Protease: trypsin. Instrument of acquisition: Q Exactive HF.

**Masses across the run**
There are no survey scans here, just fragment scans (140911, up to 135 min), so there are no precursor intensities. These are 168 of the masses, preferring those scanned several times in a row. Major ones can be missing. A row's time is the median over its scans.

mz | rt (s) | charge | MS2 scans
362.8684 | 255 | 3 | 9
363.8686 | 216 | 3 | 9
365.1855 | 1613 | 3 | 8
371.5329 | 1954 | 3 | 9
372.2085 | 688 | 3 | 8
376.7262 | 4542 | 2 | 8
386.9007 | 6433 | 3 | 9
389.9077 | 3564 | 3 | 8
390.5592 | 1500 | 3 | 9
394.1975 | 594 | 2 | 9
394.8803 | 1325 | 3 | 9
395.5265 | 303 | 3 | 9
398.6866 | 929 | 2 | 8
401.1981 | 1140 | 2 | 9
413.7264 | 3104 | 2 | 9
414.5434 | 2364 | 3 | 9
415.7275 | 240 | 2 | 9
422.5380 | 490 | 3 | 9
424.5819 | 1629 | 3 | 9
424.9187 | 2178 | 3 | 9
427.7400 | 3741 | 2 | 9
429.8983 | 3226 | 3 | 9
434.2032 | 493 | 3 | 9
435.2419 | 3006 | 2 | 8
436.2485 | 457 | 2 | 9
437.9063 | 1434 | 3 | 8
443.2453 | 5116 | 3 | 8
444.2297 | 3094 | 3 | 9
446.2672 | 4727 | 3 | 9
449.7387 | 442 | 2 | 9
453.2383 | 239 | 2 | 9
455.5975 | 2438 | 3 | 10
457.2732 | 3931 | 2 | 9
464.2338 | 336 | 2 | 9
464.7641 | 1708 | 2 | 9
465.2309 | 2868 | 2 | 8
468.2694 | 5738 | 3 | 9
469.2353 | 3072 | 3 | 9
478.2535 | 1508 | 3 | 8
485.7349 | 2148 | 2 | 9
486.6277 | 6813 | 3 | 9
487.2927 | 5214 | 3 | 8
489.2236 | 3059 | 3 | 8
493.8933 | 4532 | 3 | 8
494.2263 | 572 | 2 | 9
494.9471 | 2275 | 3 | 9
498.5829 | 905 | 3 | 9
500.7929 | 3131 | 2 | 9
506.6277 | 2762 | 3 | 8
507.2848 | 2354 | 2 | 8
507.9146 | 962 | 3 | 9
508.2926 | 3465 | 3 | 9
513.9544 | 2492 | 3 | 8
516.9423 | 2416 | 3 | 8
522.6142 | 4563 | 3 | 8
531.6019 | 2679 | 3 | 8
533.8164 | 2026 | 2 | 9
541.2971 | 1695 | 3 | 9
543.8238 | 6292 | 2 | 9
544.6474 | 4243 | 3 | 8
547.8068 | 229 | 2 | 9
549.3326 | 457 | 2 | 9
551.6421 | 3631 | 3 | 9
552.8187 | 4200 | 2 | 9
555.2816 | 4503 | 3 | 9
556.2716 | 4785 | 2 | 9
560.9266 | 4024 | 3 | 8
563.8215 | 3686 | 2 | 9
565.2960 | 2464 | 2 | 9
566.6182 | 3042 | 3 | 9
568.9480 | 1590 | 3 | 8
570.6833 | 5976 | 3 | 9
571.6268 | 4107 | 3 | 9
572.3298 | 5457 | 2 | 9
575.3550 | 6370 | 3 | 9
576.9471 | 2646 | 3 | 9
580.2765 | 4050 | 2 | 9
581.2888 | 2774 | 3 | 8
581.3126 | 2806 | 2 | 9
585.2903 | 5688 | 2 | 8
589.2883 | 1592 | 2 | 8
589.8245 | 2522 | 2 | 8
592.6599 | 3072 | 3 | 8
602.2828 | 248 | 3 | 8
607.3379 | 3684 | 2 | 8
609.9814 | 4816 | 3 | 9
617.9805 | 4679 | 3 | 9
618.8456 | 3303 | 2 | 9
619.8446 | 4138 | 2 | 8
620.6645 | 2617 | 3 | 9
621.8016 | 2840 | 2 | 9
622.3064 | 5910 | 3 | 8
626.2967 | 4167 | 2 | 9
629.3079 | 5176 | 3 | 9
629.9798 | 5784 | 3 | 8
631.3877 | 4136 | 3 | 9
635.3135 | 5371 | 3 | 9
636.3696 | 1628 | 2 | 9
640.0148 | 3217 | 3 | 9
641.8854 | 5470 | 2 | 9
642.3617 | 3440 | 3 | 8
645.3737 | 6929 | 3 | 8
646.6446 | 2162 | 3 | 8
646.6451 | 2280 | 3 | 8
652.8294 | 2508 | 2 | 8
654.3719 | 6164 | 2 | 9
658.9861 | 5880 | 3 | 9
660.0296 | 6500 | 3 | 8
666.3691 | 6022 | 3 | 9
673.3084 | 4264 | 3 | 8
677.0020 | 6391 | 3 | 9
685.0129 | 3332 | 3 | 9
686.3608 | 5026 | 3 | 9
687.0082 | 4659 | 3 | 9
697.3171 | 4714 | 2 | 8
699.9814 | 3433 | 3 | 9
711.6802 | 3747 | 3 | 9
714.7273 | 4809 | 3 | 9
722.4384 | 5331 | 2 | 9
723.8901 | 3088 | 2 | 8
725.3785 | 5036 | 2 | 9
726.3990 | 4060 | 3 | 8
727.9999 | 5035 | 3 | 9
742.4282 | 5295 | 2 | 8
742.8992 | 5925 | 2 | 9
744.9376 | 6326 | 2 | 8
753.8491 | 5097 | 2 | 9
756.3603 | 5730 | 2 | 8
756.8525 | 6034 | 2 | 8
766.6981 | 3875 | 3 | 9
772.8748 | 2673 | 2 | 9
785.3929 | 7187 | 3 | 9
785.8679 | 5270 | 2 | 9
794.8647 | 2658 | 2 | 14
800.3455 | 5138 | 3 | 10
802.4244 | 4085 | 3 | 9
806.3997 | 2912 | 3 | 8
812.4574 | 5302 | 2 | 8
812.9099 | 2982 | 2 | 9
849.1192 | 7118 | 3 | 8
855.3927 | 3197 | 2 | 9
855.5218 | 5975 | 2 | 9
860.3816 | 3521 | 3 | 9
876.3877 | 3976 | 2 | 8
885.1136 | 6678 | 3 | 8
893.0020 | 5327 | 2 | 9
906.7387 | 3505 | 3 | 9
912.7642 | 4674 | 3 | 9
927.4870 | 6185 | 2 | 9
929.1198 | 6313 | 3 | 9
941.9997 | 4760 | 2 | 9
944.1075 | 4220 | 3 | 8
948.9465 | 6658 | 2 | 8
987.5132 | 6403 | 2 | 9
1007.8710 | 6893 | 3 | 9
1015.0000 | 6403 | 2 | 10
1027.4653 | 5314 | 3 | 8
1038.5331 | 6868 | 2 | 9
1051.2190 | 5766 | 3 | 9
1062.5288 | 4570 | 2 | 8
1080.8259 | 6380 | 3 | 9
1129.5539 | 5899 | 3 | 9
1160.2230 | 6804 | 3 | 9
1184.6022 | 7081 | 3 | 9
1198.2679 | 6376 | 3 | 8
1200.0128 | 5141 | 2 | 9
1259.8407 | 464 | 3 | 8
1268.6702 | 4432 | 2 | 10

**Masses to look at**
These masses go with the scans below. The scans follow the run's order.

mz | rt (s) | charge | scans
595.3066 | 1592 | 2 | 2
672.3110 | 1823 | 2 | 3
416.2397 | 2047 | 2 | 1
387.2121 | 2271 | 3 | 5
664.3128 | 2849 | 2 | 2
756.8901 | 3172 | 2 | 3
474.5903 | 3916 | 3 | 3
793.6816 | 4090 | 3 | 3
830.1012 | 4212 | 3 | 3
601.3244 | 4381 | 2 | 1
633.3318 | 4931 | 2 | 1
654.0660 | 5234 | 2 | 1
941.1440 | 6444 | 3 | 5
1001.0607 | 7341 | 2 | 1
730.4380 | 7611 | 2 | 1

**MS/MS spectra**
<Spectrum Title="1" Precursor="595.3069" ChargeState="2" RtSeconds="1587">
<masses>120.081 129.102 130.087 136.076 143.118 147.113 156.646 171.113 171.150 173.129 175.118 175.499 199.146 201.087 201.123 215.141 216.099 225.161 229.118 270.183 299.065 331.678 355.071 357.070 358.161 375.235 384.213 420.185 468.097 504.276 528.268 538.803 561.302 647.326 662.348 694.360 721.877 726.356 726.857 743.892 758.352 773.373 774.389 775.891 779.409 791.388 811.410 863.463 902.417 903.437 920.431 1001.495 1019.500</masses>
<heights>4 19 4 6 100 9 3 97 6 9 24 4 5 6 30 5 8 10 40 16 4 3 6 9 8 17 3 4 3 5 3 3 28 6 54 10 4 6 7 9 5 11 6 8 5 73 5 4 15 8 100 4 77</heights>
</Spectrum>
Peak annotations: 175.118 (y1 +R); 375.235 (y3 +SI); 504.276 (y4 +E); 561.302 (y5 +G); 662.348 (y6 +T); 331.678 (y6 2+); 791.388 (y7 +E); 920.431 (y8 +E); 1019.500 (y9 +V); 171.113 (b2 +AV); 270.183 (b3 +V); 528.268 (b5 +EE); 902.417 (b9); 773.373 (y7-H2O); 1001.495 (y9-H2O); 143.118 (a2); 171.150 (int VV-CO); 173.129 (int SI-CO); 199.146 (int VV); 201.123 (int SI); 229.118 (int VE); 358.161 (int VEE)
Top hit: AVVEETGESIR, 99%

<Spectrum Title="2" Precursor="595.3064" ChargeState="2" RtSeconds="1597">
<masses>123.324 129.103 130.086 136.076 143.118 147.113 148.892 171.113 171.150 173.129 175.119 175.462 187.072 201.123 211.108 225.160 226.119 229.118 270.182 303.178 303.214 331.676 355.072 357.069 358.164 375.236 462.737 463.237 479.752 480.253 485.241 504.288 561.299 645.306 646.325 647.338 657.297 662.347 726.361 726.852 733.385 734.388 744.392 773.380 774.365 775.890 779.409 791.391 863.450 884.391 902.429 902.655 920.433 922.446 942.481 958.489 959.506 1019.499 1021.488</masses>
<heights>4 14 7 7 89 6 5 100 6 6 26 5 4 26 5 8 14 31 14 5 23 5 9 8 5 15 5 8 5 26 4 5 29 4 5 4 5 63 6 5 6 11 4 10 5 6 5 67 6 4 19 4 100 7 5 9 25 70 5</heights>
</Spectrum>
The same precursor as scan 1 and at about the same time. Recurring here: that scan's y1, y3, y5, y6, y6 2+, y7, y8 and y9.
Peak annotations: 175.119 (y1 +R); 375.236 (y3 +SI); 561.299 (y5 +GE); 662.347 (y6 +T); 331.676 (y6 2+); 791.391 (y7 +E); 920.433 (y8 +E); 1019.499 (y9 +V); 171.113 (b2 +AV); 270.182 (b3 +V); 773.380 (y7-H2O); 774.365 (y7-NH3); 902.429 (y8-H2O); 884.391 (b9-H2O); 143.118 (a2); 173.129 (int SI-CO); 187.072 (int GE); 201.123 (int SI); 211.108 (int VE-H2O); 229.118 (int VE); 358.164 (int VEE)
Top hit: AVVEETGESIR, 99%

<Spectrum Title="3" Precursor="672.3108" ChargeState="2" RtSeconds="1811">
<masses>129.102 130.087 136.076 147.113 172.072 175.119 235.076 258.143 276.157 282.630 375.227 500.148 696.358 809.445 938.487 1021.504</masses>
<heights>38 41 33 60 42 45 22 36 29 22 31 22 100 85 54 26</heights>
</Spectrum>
Peak annotations: 147.113 (y1 +K); 276.157 (y2 +E); 375.227 (y3 +V); 696.358 (y6 +GTY); 809.445 (y7 +I); 938.487 (y8 +E); 172.072 (b2 +GN); 129.102 (y1-H2O); 130.087 (y1-NH3); 258.143 (y2-H2O); 235.076 (int SM[+15.9949]); 136.076 (immonium Y)
Top hit: GNSM[+15.9949]EIGTYVEK, 99%

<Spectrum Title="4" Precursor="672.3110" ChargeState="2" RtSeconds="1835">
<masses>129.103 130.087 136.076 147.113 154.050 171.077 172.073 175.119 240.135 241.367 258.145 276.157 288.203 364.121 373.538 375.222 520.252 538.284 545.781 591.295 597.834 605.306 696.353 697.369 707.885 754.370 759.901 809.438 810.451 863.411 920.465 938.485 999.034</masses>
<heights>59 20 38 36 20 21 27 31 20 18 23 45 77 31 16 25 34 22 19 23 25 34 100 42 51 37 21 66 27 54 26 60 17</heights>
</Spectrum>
The same precursor as scan 3 and at about the same time. Recurring here: scan 3's b2, y1, y2, y3, y6, y7 and y8.
Peak annotations: 147.113 (y1 +K); 276.157 (y2 +E); 375.222 (y3 +V); 538.284 (y4 +Y); 696.353 (y6 +GT); 809.438 (y7 +I); 938.485 (y8 +E); 172.073 (b2 +GN); 129.103 (y1-H2O); 130.087 (y1-NH3); 258.145 (y2-H2O); 920.465 (y8-H2O); 136.076 (immonium Y)
Top hit: GNSM[+15.9949]EIGTYVEK, 99%

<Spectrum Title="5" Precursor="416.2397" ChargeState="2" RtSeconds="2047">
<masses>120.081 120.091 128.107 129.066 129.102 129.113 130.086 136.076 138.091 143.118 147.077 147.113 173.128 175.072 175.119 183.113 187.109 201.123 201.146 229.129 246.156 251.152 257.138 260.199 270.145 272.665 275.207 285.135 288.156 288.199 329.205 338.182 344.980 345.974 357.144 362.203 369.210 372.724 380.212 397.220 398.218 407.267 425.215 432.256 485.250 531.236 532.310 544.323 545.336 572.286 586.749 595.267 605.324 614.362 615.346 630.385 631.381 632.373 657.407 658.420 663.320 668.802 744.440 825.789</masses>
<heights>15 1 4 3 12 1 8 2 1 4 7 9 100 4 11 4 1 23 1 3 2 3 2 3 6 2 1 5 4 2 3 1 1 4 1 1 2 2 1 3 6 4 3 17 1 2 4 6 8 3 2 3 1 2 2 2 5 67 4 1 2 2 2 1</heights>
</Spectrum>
Peak annotations: 147.113 (y1 +K); 260.199 (y2 +I); 407.267 (y3 +F); 544.323 (y4 +H); 272.665 (y4 2+); 657.407 (y5 +L); 329.205 (y5 2+); 744.440 (y6 +S); 372.724 (y6 2+); 175.072 (b2 +SS); 288.156 (b3 +L); 425.215 (b4 +H); 572.286 (b5 +F); 129.102 (y1-H2O); 130.086 (y1-NH3); 270.145 (b3-H2O); 147.077 (a2); 397.220 (a4); 338.182 (int SLH); 398.218 (int LHF); 485.250 (int SLHF); 120.081 (immonium F)
Top hit: SSLHFIK, 98%

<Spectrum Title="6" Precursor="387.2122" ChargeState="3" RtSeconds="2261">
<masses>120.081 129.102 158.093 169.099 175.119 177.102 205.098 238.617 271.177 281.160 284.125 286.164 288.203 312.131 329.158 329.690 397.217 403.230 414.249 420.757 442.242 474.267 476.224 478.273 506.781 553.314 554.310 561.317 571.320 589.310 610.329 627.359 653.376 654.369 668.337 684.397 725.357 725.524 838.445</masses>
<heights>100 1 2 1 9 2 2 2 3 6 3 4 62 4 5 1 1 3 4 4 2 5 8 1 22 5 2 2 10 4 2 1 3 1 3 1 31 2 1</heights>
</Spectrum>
Peak annotations: 175.119 (y1 +R); 288.203 (y2 +I); 403.230 (y3 +D); 474.267 (y4 +A); 571.320 (y5 +P); 286.164 (y5 2+); 684.397 (y6 +I); 420.757 (y7 2+ +R); 478.273 (y8 2+ +D); 506.781 (y9 2+ +G); 205.098 (b2 +FG); 476.224 (b4 +DR); 238.617 (b4 2+); 589.310 (b5 +I); 158.093 (y1-NH3); 271.177 (y2-NH3); 553.314 (y5-H2O); 177.102 (a2); 561.317 (a5); 169.099 (int PA); 284.125 (int PAD); 329.158 (int GDR); 442.242 (int GDRI); 120.081 (immonium F)
Top hit: FGDRIPADIR, 99%

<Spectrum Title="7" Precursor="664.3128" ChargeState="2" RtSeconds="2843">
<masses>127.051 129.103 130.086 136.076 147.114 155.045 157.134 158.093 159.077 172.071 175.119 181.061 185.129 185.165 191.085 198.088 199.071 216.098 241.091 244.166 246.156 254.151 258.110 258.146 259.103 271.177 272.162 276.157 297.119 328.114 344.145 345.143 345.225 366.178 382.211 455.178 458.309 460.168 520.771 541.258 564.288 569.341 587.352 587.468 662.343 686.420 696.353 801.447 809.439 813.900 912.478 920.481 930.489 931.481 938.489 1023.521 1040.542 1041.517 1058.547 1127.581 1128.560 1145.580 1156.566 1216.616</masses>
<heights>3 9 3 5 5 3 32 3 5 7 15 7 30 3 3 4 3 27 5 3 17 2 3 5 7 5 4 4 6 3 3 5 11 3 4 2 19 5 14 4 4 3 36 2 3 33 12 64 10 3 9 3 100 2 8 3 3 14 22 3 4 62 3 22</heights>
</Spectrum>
Compared with scan 3, this peptide measures about 16.00 Da lighter. Recurring here: that scan's b2, y1, y2, y6, y7 and y8.
Peak annotations: 147.114 (y1 +K); 276.157 (y2 +E); 696.353 (y6); 809.439 (y7 +I); 938.489 (y8 +E); 1156.566 (y10 +SM); 172.071 (b2 +GN); 259.103 (b3 +S); 129.103 (y1-H2O); 130.086 (y1-NH3); 258.146 (y2-H2O); 920.481 (y8-H2O); 155.045 (b2-NH3); 241.091 (b3-H2O); 136.076 (immonium Y)
Top hit: GNSMEIGTYVEK, 90%

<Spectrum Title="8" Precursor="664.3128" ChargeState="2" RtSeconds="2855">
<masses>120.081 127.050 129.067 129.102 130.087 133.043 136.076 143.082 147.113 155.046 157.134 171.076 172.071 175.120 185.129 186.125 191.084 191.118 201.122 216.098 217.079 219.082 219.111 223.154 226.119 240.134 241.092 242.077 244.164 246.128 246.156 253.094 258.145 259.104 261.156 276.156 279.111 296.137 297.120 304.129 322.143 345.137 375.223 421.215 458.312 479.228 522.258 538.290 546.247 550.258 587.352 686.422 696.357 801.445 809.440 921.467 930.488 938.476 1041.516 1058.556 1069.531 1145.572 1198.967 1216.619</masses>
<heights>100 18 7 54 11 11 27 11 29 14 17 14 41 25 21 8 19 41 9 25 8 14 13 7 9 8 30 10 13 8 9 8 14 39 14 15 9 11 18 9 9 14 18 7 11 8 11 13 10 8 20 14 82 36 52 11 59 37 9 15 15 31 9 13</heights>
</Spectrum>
The same precursor as scan 7 and at about the same time. Shared peaks include that scan's b2, b3, y1, y2, y6, y7 and y8.
Peak annotations: 147.113 (y1 +K); 276.156 (y2 +E); 375.223 (y3 +V); 538.290 (y4 +Y); 696.357 (y6 +GT); 809.440 (y7 +I); 938.476 (y8 +E); 1069.531 (y9 +M); 172.071 (b2 +GN); 259.104 (b3 +S); 129.102 (y1-H2O); 130.087 (y1-NH3); 258.145 (y2-H2O); 921.467 (y8-NH3); 155.046 (b2-NH3); 241.092 (b3-H2O); 242.077 (b3-NH3); 136.076 (immonium Y)
Top hit: GNSMEIGTYVEK, 99%

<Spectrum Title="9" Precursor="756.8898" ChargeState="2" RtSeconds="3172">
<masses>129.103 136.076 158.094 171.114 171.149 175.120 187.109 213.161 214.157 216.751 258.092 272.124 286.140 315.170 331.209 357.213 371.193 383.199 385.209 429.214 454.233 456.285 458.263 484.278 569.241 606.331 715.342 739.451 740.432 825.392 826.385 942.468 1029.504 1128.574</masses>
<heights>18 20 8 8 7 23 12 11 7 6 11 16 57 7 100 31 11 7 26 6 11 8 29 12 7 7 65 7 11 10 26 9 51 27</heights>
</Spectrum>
Peak annotations: 458.263 (y4); 715.342 (y6 +PC[+57.0215]); 942.468 (y8 +VQ); 1029.504 (y9 +S); 1128.574 (y10 +V); 171.114 (b2 +LG); 286.140 (b3 +D); 385.209 (b4 +V); 484.278 (b5 +V); 129.103 (y1-H2O); 825.392 (y7-H2O); 826.385 (y7-NH3); 357.213 (a4); 456.285 (a5); 187.109 (int VS); 258.092 (int PC[+57.0215]); 272.124 (int GDV); 371.193 (int GDVV); 569.241 (int PC[+57.0215]PDV)
Top hit: LGDVVSVQPC[+57.0215]PDVK, 99%

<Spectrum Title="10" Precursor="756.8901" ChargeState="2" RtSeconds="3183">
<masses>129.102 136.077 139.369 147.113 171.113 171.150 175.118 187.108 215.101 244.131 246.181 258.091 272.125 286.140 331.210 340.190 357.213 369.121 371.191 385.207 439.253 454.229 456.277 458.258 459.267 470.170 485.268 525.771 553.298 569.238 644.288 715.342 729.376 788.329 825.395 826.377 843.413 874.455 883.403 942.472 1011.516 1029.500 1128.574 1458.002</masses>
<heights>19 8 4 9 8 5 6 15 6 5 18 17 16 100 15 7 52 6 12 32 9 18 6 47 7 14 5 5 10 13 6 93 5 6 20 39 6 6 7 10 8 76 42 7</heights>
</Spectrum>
Same precursor as scan 9 and at about the same time. Shared peaks include that scan's b2, b3, b4, y4, y6, y8, y9 and y10.
Peak annotations: 147.113 (y1 +K); 246.181 (y2 +V); 458.258 (y4 +PD); 715.342 (y6 +PC[+57.0215]); 843.413 (y7 +Q); 942.472 (y8 +V); 1029.500 (y9 +S); 1128.574 (y10 +V); 171.113 (b2 +LG); 286.140 (b3 +D); 385.207 (b4 +V); 129.102 (y1-H2O); 825.395 (y7-H2O); 826.377 (y7-NH3); 553.298 (b6-H2O); 357.213 (a4); 187.108 (int VS); 215.101 (int DV); 258.091 (int PC[+57.0215]); 272.125 (int GDV); 371.191 (int GDVV); 470.170 (int PC[+57.0215]PD); 569.238 (int PC[+57.0215]PDV)
Top hit: LGDVVSVQPC[+57.0215]PDVK, 99%

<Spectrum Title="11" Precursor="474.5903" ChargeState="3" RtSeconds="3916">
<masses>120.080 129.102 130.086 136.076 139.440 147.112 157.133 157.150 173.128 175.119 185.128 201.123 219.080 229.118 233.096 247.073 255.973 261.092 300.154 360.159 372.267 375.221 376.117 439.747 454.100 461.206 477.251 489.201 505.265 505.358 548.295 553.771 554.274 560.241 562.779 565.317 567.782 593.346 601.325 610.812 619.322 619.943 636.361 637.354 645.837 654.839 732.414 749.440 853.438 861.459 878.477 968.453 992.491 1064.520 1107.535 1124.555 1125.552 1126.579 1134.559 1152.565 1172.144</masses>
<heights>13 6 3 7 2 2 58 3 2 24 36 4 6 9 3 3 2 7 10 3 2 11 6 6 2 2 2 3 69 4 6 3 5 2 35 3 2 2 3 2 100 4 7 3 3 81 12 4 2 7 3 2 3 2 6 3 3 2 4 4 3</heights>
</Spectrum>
Peak annotations: 175.119 (y1 +R); 565.317 (y4 +AYR); 636.361 (y5 +A); 749.440 (y6 +I); 375.221 (y6 2+); 878.477 (y7 +E); 439.747 (y7 2+); 505.265 (y8 2+ +M); 1124.555 (y9 +D); 562.779 (y9 2+); 619.322 (y10 2+ +L); 654.839 (y11 2+ +A); 185.128 (b2 +IA); 477.251 (y3-NH3); 548.295 (y4-NH3); 732.414 (y6-NH3); 861.459 (y7-NH3); 992.491 (y8-NH3); 1107.535 (y9-NH3); 553.771 (y9-H2O 2+); 554.274 (y9-NH3 2+); 610.812 (y10-NH3 2+); 645.837 (y11-H2O 2+); 157.133 (a2); 201.123 (int LD-CO); 219.080 (int DM-CO); 229.118 (int LD); 233.096 (int ME-CO); 247.073 (int DM); 261.092 (int ME); 300.154 (int ALD); 360.159 (int LDM); 376.117 (int DME); 489.201 (int LDME); 136.076 (immonium Y); 1125.552 (y9 iso1)
Top hit: IALDMEIAAYRR, 99%

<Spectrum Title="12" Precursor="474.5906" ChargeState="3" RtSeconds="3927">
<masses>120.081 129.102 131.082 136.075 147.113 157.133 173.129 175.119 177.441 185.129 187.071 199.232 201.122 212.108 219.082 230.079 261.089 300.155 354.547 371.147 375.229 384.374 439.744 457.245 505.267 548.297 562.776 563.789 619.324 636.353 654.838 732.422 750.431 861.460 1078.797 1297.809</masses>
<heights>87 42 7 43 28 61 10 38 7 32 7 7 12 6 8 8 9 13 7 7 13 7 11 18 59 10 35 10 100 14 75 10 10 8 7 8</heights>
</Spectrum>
Same precursor as scan 11 and at about the same time. Recurring here: scan 11's y1, y5, y6 2+, y7 2+, y8 2+, y9 2+, y10 2+ and y11 2+.
Peak annotations: 175.119 (y1 +R); 636.353 (y5); 375.229 (y6 2+ +I); 439.744 (y7 2+ +E); 505.267 (y8 2+ +M); 562.776 (y9 2+ +D); 619.324 (y10 2+ +L); 654.838 (y11 2+ +A); 185.129 (b2 +IA); 548.297 (y4-NH3); 732.422 (y6-NH3); 861.460 (y7-NH3); 157.133 (a2); 261.089 (int ME); 300.155 (int ALD); 136.075 (immonium Y)
Top hit: IALDMEIAAYRR, 99%

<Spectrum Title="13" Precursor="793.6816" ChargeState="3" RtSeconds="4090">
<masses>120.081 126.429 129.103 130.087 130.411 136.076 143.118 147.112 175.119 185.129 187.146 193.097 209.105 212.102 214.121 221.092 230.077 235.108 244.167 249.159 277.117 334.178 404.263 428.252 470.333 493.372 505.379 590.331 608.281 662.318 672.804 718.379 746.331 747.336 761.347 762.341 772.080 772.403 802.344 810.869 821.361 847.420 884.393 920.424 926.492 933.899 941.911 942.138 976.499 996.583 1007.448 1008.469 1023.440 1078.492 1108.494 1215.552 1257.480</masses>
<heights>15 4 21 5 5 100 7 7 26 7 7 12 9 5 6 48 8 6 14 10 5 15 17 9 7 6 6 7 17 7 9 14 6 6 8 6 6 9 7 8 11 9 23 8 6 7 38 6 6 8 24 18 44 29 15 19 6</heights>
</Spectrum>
Peak annotations: 175.119 (y1 +R); 404.263 (y3 +TK); 590.331 (y5 +AD); 718.379 (y7 +GA); 847.420 (y8 +E); 1007.448 (y9 +C[+57.0215]); 1078.492 (y10 +A); 1215.552 (y11 +H); 608.281 (y11 2+); 672.804 (y12 2+ +E); 746.331 (y13 2+ +F); 810.869 (y14 2+ +E); 884.393 (y15 2+ +F); 941.911 (y16 2+ +D); 1023.440 (y17 2+ +Y); 1108.494 (y19 2+ +GL); 221.092 (b2 +YG); 334.178 (b3 +L); 802.344 (y14-NH3 2+); 193.097 (a2); 209.105 (int HA); 277.117 (int FE); 120.081 (immonium F); 136.076 (immonium Y)
Top hit: YGLYDFEFEHAC[+57.0215]EGAADTKR, 99%

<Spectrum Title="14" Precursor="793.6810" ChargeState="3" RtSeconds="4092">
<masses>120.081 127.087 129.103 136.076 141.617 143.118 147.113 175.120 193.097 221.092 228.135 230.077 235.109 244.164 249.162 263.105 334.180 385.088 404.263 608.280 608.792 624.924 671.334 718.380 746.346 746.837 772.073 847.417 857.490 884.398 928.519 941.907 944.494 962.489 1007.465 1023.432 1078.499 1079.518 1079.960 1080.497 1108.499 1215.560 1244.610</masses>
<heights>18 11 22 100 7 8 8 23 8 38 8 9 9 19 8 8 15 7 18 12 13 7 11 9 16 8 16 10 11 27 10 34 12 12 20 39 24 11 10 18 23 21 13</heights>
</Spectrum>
The same precursor as scan 13 and at about the same time. The peaks in common include that scan's y10, y11, y11 2+, y13 2+, y15 2+, y16 2+, y17 2+ and y19 2+.
Peak annotations: 175.120 (y1 +R); 404.263 (y3 +TK); 718.380 (y7); 847.417 (y8 +E); 1007.465 (y9 +C[+57.0215]); 1078.499 (y10 +A); 1215.560 (y11 +H); 608.280 (y11 2+); 746.346 (y13 2+ +FE); 884.398 (y15 2+ +FE); 941.907 (y16 2+ +D); 1023.432 (y17 2+ +Y); 1079.960 (y18 2+ +L); 1108.499 (y19 2+ +G); 221.092 (b2 +YG); 334.180 (b3 +L); 193.097 (a2); 235.109 (int DF-CO); 263.105 (int DF); 120.081 (immonium F); 136.076 (immonium Y)
Top hit: YGLYDFEFEHAC[+57.0215]EGAADTKR, 99%

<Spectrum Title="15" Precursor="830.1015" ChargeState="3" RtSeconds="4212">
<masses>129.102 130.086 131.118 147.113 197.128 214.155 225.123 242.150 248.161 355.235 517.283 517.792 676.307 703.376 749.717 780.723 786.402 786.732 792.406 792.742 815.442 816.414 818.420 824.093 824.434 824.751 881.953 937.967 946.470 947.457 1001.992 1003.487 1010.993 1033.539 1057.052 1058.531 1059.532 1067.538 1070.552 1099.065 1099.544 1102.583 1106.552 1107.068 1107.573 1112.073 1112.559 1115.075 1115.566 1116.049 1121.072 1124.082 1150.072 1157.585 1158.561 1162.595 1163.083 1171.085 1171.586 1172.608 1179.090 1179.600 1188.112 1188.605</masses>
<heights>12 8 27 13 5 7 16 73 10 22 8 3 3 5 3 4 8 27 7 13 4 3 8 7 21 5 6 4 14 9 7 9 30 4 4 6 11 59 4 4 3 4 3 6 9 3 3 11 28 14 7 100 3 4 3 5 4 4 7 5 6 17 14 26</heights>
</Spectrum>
Peak annotations: 147.113 (y1 +K); 248.161 (y2 +T); 517.283 (y9 2+); 1162.595 (y10 +E); 703.376 (y12 2+ +RS); 824.434 (y14 2+ +LE); 881.953 (y15 2+ +D); 946.470 (y16 2+ +E); 1010.993 (y17 2+ +E); 1067.538 (y18 2+ +L); 1124.082 (y19 2+ +L); 749.717 (y19 3+); 1188.112 (y20 2+ +Q); 792.406 (y20 3+); 242.150 (b2 +IQ); 355.235 (b3 +L); 1070.552 (b18 2+); 1121.072 (b19 2+ +T); 1171.586 (b20 2+ +T); 129.102 (y1-H2O); 130.086 (y1-NH3); 815.442 (y14-H2O 2+); 937.967 (y16-NH3 2+); 1001.992 (y17-H2O 2+); 1058.531 (y18-H2O 2+); 1115.075 (y19-H2O 2+); 1115.566 (y19-NH3 2+); 1179.090 (y20-H2O 2+); 1179.600 (y20-NH3 2+); 225.123 (b2-NH3); 1112.073 (b19-H2O 2+); 1112.559 (b19-NH3 2+); 1163.083 (b20-NH3 2+); 214.155 (a2); 824.093 (p-H2O 3+); 792.742 (y20 3+ iso1); 1188.605 (y20 2+ iso1)
Top hit: IQLLEEDLERSEERLNTATTK, 99%

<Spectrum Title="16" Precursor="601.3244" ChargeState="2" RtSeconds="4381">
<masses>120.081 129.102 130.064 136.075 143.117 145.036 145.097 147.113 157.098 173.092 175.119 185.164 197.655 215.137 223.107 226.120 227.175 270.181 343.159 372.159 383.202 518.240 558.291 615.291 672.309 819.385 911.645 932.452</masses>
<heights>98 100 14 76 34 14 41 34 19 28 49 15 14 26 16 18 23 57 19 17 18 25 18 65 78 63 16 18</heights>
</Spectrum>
Peak annotations: 147.113 (y1 +K); 518.240 (y5); 615.291 (y6 +P); 672.309 (y7 +G); 819.385 (y8 +F); 932.452 (y9 +L); 157.098 (b2 +GV); 270.181 (b3 +L); 129.102 (a2); 227.175 (int LL); 120.081 (immonium F)
Top hit: GVLLFGPPGC[+57.0215]GK, 99%

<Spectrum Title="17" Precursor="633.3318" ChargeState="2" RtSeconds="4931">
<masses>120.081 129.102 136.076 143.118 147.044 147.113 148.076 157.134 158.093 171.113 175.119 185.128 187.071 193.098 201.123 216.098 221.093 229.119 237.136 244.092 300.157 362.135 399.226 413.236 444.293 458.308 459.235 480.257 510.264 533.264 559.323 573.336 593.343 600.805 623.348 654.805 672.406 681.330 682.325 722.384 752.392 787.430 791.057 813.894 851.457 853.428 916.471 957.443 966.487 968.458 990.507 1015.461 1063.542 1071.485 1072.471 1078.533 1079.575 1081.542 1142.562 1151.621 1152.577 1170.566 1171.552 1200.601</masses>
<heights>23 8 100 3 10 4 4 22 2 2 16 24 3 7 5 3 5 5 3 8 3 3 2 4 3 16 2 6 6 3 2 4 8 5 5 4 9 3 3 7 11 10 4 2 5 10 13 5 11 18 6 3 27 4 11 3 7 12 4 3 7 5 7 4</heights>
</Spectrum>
Compared with scan 11, the neutral mass is about 156.10 Da lighter. The peaks in common include that scan's b2 and y1. Shifted by that mass: scan 11's y5 to 480.257 (y4 here), y6 to 593.343 (y5 here), y7 to 722.384 (y6 here), y9 to 968.458 (y8 here).
Peak annotations: 175.119 (y1 +R); 480.257 (y4 +AAY); 593.343 (y5 +I); 722.384 (y6 +E); 853.428 (y7 +M); 968.458 (y8 +D); 1081.542 (y9 +L); 1152.577 (y10 +A); 185.128 (b2 +IA); 413.236 (b4 +LD); 158.093 (y1-NH3); 1063.542 (y9-H2O); 157.134 (a2); 201.123 (int LD-CO); 229.119 (int LD); 300.157 (int ALD); 136.076 (immonium Y)
Top hit: IALDMEIAAYR, 99%

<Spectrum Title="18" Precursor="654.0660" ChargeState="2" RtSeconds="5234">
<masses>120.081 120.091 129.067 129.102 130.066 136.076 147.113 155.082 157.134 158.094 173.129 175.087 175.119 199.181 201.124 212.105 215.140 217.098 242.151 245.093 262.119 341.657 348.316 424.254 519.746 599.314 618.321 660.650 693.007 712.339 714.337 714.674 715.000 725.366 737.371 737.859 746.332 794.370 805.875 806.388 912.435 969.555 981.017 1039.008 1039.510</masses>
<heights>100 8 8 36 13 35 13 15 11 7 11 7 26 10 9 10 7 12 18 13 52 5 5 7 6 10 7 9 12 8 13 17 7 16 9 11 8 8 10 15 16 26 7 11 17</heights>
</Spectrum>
Peak annotations: -
Top hit: unassigned

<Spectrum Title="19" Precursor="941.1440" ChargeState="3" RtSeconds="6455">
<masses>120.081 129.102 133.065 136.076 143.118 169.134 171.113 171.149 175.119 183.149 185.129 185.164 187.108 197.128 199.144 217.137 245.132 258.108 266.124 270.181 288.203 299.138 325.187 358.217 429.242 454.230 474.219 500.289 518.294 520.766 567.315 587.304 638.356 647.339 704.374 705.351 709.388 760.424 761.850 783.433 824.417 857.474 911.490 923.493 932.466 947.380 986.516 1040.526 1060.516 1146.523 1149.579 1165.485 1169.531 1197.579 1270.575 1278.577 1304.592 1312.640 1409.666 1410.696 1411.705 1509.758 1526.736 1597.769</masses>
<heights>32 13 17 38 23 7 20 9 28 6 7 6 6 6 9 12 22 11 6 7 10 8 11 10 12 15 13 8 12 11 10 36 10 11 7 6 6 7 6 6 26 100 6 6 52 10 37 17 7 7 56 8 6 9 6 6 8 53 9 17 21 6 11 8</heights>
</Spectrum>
Peak annotations: -
Top hit: none found

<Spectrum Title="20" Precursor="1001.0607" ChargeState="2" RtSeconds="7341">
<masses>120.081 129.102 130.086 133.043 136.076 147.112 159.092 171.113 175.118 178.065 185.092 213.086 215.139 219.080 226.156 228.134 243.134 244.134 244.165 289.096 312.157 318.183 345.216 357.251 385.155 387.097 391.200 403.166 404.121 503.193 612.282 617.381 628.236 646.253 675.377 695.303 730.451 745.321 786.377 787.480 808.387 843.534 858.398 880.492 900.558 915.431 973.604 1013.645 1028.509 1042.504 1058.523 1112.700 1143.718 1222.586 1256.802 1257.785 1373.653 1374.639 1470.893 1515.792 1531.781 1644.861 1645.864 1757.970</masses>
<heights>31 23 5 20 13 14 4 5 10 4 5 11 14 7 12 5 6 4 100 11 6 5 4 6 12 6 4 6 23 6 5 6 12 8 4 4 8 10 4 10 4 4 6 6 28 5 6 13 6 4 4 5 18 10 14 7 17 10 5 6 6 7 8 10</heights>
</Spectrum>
Peak annotations: 147.112 (y1 +K); 244.165 (y2 +P); 357.251 (y3 +I); 973.604 (y8); 243.134 (b2 +EI); 915.431 (b8); 1028.509 (b9 +L); 1531.781 (b13); 1644.861 (b14 +L); 1757.970 (b15 +I); 129.102 (y1-H2O); 130.086 (y1-NH3); 226.156 (y2-H2O); 215.139 (a2); 391.200 (int DKF); 120.081 (immonium F); 1645.864 (b14 iso1)
Top hit: EICQDVLNLLDKFLIPK, 75%; alternatively something unlisted, 25%

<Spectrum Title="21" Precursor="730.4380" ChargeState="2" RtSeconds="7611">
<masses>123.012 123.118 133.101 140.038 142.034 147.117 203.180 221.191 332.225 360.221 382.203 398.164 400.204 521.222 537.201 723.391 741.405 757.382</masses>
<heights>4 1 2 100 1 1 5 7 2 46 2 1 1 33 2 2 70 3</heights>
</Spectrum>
Peak annotations: 741.405 (y6)
Top hit: GIGHLKLRMGHLK, 25%; alternatively something unlisted, 75%

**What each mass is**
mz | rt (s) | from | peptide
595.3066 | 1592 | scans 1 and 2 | AVVEETGESIR
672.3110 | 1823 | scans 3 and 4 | GNSM[+15.9949]EIGTYVEK
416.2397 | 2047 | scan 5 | SSLHFIK
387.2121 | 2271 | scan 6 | FGDRIPADIR
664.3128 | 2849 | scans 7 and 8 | GNSMEIGTYVEK
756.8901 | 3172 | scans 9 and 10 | LGDVVSVQPC[+57.0215]PDVK
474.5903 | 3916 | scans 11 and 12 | IALDMEIAAYRR
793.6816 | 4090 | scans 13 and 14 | YGLYDFEFEHAC[+57.0215]EGAADTKR
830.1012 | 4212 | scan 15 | IQLLEEDLERSEERLNTATTK
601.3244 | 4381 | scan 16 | GVLLFGPPGC[+57.0215]GK
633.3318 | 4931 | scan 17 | IALDMEIAAYR
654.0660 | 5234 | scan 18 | no label
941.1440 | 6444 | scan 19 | no label
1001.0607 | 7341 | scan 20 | EICQDVLNLLDKFLIPK (uncertain)
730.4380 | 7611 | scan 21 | GIGHLKLRMGHLK (only a guess)